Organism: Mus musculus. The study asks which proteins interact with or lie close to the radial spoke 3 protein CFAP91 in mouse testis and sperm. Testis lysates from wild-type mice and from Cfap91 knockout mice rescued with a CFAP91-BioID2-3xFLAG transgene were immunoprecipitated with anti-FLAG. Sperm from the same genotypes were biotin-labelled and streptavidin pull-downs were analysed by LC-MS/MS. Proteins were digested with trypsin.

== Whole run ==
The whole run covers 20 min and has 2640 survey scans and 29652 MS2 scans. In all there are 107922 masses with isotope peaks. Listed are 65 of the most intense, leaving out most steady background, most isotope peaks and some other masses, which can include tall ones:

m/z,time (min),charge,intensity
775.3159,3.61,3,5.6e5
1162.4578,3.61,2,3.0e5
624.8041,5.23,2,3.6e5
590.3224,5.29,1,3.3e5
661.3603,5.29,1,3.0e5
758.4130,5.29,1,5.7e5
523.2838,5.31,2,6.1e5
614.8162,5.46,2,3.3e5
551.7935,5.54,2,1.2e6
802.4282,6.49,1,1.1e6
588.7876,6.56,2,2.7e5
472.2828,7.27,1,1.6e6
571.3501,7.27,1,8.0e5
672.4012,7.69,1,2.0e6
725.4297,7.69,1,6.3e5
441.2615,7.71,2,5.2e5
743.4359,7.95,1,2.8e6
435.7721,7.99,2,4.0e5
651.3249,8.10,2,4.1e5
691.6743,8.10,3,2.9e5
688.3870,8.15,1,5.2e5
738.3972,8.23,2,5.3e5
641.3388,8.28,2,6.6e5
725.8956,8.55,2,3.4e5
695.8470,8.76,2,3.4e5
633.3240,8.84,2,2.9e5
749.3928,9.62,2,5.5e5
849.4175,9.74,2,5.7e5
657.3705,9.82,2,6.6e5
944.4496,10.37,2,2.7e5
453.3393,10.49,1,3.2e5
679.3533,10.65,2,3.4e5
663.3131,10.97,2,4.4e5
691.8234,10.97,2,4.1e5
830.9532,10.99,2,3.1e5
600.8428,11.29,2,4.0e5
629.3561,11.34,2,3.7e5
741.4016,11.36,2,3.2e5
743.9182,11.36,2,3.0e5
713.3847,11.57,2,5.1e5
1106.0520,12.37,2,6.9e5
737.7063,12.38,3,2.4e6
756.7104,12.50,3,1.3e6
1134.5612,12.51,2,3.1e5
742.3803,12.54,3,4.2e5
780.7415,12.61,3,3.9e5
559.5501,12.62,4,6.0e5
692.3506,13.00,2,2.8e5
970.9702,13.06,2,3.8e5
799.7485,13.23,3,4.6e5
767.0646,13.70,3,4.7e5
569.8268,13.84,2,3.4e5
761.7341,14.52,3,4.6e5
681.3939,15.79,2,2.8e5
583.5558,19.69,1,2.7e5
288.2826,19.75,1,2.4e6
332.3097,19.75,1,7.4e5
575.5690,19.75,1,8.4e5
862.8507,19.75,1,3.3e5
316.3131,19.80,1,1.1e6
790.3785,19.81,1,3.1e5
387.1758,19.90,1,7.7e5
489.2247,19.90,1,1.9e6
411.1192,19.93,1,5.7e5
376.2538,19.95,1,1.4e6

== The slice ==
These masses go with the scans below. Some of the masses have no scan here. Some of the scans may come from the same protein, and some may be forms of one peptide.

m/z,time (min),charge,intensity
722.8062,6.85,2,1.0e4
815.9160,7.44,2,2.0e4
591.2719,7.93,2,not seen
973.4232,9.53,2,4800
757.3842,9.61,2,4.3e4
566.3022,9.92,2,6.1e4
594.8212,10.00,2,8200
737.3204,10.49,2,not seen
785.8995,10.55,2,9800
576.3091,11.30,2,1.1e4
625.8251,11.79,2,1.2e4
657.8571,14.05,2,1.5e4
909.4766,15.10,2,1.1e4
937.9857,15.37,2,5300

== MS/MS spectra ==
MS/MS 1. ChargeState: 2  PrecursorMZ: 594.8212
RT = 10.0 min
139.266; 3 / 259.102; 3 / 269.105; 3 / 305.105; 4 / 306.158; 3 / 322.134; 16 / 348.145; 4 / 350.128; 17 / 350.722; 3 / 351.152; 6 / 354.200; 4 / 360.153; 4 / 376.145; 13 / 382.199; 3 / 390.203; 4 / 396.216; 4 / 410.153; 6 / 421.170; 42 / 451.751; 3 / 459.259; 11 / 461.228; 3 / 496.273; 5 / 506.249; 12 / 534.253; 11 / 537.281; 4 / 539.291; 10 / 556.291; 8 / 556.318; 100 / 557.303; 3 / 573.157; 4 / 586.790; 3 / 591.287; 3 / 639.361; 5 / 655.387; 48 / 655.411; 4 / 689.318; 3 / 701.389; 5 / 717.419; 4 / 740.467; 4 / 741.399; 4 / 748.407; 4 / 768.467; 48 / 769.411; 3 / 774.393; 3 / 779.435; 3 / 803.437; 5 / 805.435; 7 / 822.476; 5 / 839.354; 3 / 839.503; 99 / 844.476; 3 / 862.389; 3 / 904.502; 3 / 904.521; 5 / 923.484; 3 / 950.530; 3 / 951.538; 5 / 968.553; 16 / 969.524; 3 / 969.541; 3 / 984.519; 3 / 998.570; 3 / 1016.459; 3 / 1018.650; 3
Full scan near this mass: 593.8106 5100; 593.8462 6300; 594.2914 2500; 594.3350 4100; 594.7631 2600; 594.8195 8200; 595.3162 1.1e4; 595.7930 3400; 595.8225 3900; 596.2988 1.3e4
Ions assigned: y4 (459.26) | y5 (556.32) | y6 (655.39) | y7 (768.47) | y8 (839.50) | y9 (968.55) | b2 (350.13) | b3 (421.17) | b4 (534.25) | y5-NH3 (539.29) | y8-NH3 (822.48) | y9-H2O (950.53) | a2 (322.13)
Plausible peptides: {"(cam)-YEALVPGNIR": "90%"}
From: Adenylate kinase 9 (Ak9, G3UYQ4)

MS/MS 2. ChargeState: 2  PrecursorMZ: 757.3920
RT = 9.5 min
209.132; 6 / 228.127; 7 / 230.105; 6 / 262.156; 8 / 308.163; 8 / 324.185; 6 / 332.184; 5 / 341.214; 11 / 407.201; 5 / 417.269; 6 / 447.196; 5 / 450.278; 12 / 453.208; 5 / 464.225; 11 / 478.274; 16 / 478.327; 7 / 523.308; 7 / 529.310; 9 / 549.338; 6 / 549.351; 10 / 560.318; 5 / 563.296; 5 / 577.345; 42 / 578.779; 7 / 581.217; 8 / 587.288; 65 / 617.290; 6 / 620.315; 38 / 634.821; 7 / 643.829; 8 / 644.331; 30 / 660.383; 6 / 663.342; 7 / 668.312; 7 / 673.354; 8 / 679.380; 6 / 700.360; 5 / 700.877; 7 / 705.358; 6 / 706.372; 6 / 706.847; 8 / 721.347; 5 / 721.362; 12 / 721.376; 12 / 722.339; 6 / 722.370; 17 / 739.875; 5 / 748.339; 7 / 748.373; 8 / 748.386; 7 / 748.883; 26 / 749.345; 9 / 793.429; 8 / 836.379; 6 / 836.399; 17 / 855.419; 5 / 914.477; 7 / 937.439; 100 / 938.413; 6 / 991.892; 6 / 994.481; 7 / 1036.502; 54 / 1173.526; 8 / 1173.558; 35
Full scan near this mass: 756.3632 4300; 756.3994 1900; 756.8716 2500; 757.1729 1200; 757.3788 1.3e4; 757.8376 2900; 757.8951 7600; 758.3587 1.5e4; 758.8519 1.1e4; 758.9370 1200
Ions assigned: y3 (407.20) | y4 (464.23) | y5 (563.30) | y6 (620.32) | y7 (721.36) | y8 (836.40) | y9 (937.44) | y10 (1036.50) | y11 (1173.56) | y11++ (587.29) | y12++ (643.83) | y13++ (700.36) | b3 (341.21) | b4 (478.27) | b5 (577.35) | b7 (793.43) | y4-NH3 (447.20) | y11-NH3++ (578.78) | y12-H2O++ (634.82) | b3-NH3 (324.19) | b5-NH3 (560.32) | b6-H2O (660.38) | a4 (450.28) | a5 (549.35) | p-H2O++ (748.39) | p-NH3++ (748.88) | internal-HVTD (453.21)
Plausible peptides: {"NLLHVTDTGVGMTR": "99%"}
From: Endoplasmin (Hsp90b1, P08113)

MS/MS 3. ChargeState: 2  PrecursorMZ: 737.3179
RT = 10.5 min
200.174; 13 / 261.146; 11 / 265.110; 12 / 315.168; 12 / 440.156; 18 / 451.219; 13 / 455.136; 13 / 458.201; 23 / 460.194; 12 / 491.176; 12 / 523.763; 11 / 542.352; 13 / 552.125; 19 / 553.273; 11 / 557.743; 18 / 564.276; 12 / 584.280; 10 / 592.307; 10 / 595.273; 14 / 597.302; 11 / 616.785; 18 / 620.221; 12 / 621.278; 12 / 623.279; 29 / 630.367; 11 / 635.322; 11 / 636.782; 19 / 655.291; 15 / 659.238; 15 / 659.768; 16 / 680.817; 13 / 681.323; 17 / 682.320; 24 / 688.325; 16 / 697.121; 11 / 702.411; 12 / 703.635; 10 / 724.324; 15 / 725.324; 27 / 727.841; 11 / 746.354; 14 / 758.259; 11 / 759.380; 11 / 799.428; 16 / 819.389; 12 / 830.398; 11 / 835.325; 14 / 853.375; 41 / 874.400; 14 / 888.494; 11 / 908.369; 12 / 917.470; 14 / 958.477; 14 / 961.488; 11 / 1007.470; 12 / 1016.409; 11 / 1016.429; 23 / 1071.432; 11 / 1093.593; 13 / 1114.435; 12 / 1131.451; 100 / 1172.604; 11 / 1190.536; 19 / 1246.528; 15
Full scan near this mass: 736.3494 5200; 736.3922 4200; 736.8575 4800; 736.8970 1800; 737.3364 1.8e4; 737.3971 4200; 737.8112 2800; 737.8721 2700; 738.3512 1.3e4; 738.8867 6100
Ions assigned: y5 (623.28) | y6 (724.32) | y7 (853.38) | y8 (1016.43) | y9 (1131.45) | b3 (458.20) | b4 (621.28) | b7 (908.37) | y9-NH3 (1114.44)
Plausible peptides: {"(cam)-VWDYETGDFER": "70%"}
From: Platelet-activating factor acetylhydrolase IB subunit beta (Pafah1b1, P63005), if the peptide is right

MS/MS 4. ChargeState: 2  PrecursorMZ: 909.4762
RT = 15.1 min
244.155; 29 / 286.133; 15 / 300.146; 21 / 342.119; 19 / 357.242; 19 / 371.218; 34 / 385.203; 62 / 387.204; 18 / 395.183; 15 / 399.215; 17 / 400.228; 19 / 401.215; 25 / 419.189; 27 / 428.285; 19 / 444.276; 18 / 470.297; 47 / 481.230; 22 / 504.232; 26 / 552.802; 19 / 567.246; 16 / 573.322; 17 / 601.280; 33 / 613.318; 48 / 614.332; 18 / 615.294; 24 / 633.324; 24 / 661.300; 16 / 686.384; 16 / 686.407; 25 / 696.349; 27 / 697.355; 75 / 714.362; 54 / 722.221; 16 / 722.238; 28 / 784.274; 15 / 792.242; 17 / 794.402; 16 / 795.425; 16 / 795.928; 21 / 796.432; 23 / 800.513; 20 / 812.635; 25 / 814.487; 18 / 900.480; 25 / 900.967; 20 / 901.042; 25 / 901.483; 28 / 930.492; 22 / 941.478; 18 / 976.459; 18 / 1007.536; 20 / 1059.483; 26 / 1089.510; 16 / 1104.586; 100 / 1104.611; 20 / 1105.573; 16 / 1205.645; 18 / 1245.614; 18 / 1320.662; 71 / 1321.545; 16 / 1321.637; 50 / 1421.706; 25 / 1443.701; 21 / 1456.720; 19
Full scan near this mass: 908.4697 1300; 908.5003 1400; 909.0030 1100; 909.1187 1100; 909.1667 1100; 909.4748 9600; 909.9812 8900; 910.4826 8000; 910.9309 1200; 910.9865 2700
Ions assigned: y4 (444.28) | y5 (573.32) | y6 (686.41) | y9 (1007.54) | y10 (1104.59) | y10++ (552.80) | y11 (1205.65) | y12 (1320.66) | y15++ (795.43) | b6 (613.32) | b7 (714.36) | b12 (1245.61) | b7-H2O (696.35) | b14-H2O (1443.70) | p-H2O++ (900.48) | p-NH3++ (900.97) | internal-PTGY (419.19) | y15++ isotope (795.93) | y15++ 2nd isotope (796.43)
Plausible peptides: {"LDGLVDTPTGYIESLPK": "99%"}
From: Nucleosome assembly protein 1-like 1 (Nap1l1, P28656)

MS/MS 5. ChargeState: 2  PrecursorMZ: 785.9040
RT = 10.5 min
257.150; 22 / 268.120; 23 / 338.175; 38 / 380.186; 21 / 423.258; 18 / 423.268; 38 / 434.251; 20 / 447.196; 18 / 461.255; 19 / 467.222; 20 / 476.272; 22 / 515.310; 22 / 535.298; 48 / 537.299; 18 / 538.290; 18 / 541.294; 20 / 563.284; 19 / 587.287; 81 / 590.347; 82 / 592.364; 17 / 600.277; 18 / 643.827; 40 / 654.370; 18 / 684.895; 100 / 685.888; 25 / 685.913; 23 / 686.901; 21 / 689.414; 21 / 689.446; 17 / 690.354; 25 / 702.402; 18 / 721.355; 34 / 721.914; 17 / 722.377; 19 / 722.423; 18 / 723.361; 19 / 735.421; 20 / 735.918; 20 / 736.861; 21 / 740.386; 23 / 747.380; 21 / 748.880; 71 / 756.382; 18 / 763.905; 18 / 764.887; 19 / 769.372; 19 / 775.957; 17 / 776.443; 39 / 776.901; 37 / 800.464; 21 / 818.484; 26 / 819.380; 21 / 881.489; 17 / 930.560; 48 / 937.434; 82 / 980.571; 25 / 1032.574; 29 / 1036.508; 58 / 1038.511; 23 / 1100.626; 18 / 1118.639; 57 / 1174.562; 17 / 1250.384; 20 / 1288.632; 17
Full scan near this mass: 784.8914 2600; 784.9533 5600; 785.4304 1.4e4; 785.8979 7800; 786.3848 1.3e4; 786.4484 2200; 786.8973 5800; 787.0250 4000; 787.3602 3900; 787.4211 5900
Ions assigned: y7 (721.36) | y9 (937.43) | y10 (1036.51) | y11++ (587.29) | y12++ (643.83) | b4 (535.30) | b6 (735.42) | y4-NH3 (447.20) | p-H2O++ (776.90)
Plausible peptides: {"(cam)-NLLHVTDTGVGMTR": "25%"}
From: Endoplasmin (Hsp90b1, P08113), if the peptide is right

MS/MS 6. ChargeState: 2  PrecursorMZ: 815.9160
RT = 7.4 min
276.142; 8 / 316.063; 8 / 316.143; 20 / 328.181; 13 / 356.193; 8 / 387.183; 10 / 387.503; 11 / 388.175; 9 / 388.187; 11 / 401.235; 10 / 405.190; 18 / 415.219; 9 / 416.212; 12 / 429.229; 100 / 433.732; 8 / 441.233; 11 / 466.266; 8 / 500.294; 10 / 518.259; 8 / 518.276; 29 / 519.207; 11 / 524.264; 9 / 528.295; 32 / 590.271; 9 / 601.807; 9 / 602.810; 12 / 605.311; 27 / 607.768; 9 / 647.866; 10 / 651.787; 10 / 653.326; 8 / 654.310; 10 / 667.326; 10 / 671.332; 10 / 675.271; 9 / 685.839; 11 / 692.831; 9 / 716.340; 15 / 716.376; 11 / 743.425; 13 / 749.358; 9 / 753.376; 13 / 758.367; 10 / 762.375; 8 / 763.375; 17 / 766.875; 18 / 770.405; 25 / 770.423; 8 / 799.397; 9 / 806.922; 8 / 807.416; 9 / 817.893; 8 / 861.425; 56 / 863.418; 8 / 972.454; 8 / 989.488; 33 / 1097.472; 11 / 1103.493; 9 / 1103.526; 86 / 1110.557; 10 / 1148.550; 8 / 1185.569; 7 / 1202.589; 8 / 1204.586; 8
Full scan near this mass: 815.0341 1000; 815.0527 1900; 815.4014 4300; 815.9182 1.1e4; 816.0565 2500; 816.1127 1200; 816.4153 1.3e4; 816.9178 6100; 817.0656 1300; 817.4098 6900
Ions assigned: y3 (405.19) | y4 (518.28) | y5 (605.31) | y7 (861.43) | y8 (989.49) | y9 (1103.53) | y10 (1202.59) | y10++ (601.81) | b3 (316.14) | b4 (429.23) | b5 (528.30) | b7 (770.41) | y3-H2O (387.18) | y3-NH3 (388.18) | y6-NH3 (716.34) | y8-NH3 (972.45) | y10-NH3 (1185.57) | b7-NH3 (753.38) | a4 (401.24) | p-H2O++ (806.92) | p-NH3++ (807.42)
Plausible peptides: {"VTDLVNQQQSLEEK": "99%"}
From: Outer dense fiber protein 2 (Odf2, A3KGV1)

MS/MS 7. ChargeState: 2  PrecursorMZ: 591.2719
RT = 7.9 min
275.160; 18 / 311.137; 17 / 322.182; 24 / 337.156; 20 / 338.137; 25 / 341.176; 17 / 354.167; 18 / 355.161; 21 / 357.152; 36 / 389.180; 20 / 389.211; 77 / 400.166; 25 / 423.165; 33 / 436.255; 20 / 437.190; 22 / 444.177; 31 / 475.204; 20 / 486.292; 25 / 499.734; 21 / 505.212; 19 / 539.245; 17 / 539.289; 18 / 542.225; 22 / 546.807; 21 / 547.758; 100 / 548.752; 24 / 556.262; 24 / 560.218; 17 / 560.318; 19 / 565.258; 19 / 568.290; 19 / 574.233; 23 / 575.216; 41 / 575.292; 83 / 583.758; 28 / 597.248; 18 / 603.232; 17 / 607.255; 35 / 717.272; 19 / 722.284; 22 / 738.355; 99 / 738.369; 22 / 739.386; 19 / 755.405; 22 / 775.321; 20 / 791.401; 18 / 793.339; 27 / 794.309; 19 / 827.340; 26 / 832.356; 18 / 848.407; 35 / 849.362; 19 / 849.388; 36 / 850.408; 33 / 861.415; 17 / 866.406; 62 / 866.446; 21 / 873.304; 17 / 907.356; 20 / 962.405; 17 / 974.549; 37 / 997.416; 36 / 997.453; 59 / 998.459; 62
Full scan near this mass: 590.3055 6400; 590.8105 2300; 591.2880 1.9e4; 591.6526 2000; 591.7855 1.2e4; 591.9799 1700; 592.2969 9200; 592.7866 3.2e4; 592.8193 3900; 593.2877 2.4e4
Ions assigned: y3 (389.21) | y4 (575.29) | y5 (738.36) | y6 (866.41) | y7 (997.45) | y8++ (547.76) | b5 (607.26) | b6 (793.34) | y6-NH3 (849.39) | y8-NH3++ (539.25) | b6-H2O (775.32) | internal-MQY (423.17) | y7 isotope (998.46)
Plausible peptides: {"SPMQYWNQK": "99%"}
From: Adenylate kinase 9 (Ak9, G3UYQ4)

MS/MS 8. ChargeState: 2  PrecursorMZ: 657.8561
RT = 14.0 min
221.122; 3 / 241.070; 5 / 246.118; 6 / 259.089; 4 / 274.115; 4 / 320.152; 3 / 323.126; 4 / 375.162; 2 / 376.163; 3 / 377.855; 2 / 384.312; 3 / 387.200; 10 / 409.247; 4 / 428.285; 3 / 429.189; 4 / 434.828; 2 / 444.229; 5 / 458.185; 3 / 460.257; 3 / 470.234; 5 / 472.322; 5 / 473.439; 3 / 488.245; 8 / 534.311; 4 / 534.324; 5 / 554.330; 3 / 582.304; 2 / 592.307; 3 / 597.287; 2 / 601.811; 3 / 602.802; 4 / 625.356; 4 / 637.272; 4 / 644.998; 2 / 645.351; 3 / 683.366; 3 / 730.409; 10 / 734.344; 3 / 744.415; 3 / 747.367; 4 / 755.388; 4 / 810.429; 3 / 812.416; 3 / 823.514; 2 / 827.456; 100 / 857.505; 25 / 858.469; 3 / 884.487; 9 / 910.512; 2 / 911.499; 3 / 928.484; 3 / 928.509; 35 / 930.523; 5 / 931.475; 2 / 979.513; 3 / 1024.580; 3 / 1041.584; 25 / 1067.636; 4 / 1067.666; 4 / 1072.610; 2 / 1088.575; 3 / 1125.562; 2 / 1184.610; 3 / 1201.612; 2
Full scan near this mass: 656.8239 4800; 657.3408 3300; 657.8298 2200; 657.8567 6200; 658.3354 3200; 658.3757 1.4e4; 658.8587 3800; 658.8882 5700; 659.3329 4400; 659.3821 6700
Ions assigned: y4 (472.32) | y6 (730.41) | y7 (827.46) | y8 (928.51) | y9 (1041.58) | y10 (1201.61) | b2 (274.12) | b3 (387.20) | b4 (488.25) | y7-NH3 (810.43) | y8-H2O (910.51) | y8-NH3 (911.50) | y9-NH3 (1024.58) | y10-NH3 (1184.61) | y10-H2O++ (592.31) | b4-H2O (470.23) | a4 (460.26) | internal-EE (259.09)
Plausible peptides: {"LC(cam)ITPEELIAR": "99%"}
From: Adenylate kinase 9 (Ak9, G3UYQ4)

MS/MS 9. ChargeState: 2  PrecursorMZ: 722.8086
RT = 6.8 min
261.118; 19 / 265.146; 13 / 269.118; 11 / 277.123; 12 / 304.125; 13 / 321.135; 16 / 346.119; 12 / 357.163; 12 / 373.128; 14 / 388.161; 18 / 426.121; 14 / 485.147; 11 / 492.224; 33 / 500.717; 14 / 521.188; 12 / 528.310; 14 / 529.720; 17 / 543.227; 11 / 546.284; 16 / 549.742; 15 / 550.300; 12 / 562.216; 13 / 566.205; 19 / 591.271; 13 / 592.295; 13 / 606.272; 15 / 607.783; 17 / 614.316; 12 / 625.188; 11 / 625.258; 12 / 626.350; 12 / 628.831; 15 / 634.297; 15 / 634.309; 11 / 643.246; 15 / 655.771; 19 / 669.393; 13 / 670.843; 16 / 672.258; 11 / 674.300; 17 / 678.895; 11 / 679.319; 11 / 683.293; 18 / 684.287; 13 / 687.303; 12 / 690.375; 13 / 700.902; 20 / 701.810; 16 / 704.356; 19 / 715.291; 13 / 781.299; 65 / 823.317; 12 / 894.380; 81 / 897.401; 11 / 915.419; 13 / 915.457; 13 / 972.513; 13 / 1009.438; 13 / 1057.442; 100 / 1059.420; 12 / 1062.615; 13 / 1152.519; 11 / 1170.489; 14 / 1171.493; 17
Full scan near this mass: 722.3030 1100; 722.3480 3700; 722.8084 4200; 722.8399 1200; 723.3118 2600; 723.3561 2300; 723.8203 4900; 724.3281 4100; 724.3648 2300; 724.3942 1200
Ions assigned: y4 (492.22) | y6 (781.30) | y7 (894.38) | y8 (1057.44) | b3 (388.16) | y9-H2O (1152.52) | internal-ESE (346.12)
Plausible peptides: {"NC(cam)IYIC(cam)ESEEK": "90%"}
From: Adenylate kinase 9 (Ak9, G3UYQ4)

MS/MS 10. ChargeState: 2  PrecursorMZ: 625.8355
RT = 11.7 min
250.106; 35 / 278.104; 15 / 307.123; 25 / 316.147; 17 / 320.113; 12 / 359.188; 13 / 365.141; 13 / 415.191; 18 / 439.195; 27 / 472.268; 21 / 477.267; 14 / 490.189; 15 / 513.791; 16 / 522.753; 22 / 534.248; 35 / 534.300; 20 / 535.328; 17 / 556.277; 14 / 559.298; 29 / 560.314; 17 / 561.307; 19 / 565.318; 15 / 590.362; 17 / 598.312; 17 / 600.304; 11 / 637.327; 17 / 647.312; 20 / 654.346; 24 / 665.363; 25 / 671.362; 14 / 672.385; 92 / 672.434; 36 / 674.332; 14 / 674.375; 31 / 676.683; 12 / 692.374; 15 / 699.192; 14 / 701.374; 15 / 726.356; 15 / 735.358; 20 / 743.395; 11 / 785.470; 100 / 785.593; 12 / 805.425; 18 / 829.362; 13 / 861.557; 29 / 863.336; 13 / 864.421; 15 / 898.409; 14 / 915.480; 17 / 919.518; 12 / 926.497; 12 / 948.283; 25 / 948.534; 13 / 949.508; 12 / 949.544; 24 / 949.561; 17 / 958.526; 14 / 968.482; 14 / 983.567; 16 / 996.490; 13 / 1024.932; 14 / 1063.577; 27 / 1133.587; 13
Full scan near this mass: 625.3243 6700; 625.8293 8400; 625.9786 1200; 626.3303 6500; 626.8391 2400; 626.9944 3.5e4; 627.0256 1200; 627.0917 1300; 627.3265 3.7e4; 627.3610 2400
Ions assigned: y3 (359.19) | y4 (472.27) | y5 (559.30) | y6 (672.39) | y7 (785.47) | y8 (948.53) | b6 (692.37) | b6-H2O (674.33) | internal-SLD (316.15) | internal-SNY (365.14) | internal-YLIS (477.27)
Plausible peptides: {"TSNYLISLDPK": "99%"}
From: Tubby-related protein 2 (Tulp2, P46686)

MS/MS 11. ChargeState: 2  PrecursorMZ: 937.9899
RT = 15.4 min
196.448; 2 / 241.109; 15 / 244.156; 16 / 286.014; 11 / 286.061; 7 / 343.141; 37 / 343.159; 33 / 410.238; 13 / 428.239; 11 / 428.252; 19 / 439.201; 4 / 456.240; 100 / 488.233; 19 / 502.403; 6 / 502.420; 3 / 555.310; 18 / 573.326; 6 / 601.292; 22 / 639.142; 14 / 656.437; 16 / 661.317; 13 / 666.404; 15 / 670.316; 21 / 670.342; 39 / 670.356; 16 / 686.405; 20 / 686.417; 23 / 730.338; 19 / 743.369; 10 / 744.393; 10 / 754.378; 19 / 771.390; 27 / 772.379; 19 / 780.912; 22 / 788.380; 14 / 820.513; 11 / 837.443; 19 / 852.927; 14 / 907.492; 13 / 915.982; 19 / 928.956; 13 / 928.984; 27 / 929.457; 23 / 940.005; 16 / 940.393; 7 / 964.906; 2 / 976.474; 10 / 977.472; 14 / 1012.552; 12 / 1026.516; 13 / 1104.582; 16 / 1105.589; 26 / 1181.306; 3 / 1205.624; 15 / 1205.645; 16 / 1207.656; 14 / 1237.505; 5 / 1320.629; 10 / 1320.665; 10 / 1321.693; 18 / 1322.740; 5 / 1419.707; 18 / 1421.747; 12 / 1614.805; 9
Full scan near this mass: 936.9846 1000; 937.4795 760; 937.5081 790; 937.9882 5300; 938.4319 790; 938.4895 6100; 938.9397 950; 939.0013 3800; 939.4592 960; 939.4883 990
Compared with scan 4, this peptide measures about 57.03 Da heavier. Shared peaks include scan 4's y5, y6, y10, y11 and y12. Shifted by that mass: scan 4's b6 to 670.34, b7 to 771.39.
Ions assigned: y5 (573.33) | y6 (686.41) | y10 (1104.58) | y11 (1205.65) | y12 (1320.67) | y16++ (852.93) | b3 (343.16) | b4 (456.24) | b5 (555.31) | b6 (670.34) | b7 (771.39) | b10 (1026.52) | p-H2O++ (928.98) | internal-PTGYIE (661.32)
Plausible peptides: {"(cam)-LDGLVDTPTGYIESLPK": "90%"}
From: Nucleosome assembly protein 1-like 1 (Nap1l1, P28656)

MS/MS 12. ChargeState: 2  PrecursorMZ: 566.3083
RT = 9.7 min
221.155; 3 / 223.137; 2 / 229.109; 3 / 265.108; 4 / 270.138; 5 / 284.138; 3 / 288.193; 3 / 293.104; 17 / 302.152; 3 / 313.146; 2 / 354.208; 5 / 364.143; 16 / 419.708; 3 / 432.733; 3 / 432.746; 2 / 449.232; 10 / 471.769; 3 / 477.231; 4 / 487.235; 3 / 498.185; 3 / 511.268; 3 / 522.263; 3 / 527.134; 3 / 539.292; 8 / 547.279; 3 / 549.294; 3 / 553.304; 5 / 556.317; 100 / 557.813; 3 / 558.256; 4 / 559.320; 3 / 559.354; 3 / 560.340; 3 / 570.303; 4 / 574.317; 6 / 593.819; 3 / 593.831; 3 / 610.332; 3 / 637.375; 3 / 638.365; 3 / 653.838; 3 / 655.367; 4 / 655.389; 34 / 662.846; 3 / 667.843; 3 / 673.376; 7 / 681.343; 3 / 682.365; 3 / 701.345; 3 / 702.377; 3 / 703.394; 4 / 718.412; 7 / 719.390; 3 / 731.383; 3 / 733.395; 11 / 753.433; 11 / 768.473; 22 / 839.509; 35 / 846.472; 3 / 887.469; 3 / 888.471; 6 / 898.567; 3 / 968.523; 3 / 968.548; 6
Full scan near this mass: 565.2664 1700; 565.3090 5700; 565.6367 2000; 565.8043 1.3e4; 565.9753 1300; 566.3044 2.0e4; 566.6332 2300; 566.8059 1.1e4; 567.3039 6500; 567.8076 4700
Against scan 1, the neutral mass is about 57.03 Da lighter. Shared peaks include that scan's y5, y6, y7, y8 and y9. Moved by the same mass: scan 1's b3 to 364.14, b4 to 477.23.
Ions assigned: y5 (556.32) | y6 (655.39) | y7 (768.47) | y8 (839.51) | y9 (968.55) | b3 (364.14) | b4 (477.23) | y5-NH3 (539.29) | y6-NH3 (638.37)
Plausible peptides: {"YEALVPGNIR": "99%"}
From: Adenylate kinase 9 (Ak9, G3UYQ4)

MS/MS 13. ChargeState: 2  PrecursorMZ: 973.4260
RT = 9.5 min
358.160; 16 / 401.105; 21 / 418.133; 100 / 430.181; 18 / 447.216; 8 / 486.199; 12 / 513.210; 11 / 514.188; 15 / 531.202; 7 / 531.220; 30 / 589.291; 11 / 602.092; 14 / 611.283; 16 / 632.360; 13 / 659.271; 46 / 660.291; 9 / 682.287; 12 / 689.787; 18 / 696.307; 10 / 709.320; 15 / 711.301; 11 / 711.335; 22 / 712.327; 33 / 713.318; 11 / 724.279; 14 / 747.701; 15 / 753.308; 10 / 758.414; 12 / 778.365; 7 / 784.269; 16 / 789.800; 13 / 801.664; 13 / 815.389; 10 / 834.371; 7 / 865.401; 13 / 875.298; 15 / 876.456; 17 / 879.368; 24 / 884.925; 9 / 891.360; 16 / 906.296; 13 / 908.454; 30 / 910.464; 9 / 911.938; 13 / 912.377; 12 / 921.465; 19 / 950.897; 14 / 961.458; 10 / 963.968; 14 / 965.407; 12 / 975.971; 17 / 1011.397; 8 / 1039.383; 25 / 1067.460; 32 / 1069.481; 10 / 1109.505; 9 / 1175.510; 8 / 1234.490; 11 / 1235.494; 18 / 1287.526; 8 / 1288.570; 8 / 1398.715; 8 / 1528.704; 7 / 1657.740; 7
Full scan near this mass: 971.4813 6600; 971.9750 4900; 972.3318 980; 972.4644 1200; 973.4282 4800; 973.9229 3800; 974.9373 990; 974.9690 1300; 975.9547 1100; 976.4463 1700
Ions assigned: y4 (447.22) | y6 (711.34) | y9 (1067.46) | y13 (1528.70) | y14 (1657.74) | b3 (418.13) | b4 (531.22) | b5 (659.27) | b7 (879.37) | b8 (1039.38) | b10 (1235.49) | y4-NH3 (430.18) | b4-H2O (513.21) | a8 (1011.40) | internal-PVTYQ (589.29)
Plausible peptides: {"(cam)-C(cam)AELQGYC(cam)PVTYQDGK": "75%"}
From: Adenylate kinase 9 (Ak9, G3UYQ4), if the peptide is right

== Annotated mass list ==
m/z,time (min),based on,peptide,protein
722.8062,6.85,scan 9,NC(cam)IYIC(cam)ESEEK,Ak9
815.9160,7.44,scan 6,VTDLVNQQQSLEEK,Odf2
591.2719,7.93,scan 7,SPMQYWNQK,Ak9
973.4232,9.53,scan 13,(cam)-C(cam)AELQGYC(cam)PVTYQDGK (uncertain),"Ak9, if the peptide is right"
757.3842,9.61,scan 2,NLLHVTDTGVGMTR,Hsp90b1
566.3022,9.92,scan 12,YEALVPGNIR,Ak9
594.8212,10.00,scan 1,(cam)-YEALVPGNIR,Ak9
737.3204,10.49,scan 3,(cam)-VWDYETGDFER (uncertain),"Pafah1b1, if the peptide is right"
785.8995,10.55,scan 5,(cam)-NLLHVTDTGVGMTR (only a guess),"Hsp90b1, if the peptide is right"
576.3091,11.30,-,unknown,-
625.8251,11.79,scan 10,TSNYLISLDPK,Tulp2
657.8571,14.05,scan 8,LC(cam)ITPEELIAR,Ak9
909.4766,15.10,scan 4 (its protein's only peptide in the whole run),LDGLVDTPTGYIESLPK,Nap1l1 (rests on one peptide)
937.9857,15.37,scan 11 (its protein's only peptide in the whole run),(cam)-LDGLVDTPTGYIESLPK,Nap1l1 (rests on one peptide)

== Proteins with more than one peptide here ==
- Scans 1, 7, 8, 9 and 12: 4 peptides of Adenylate kinase 9 (Ak9, G3UYQ4). These scans cover residues 1608-1618, 1723-1732, 1739-1749 and 1756-1764 of its 1894 residues. Scan 13 may belong here too.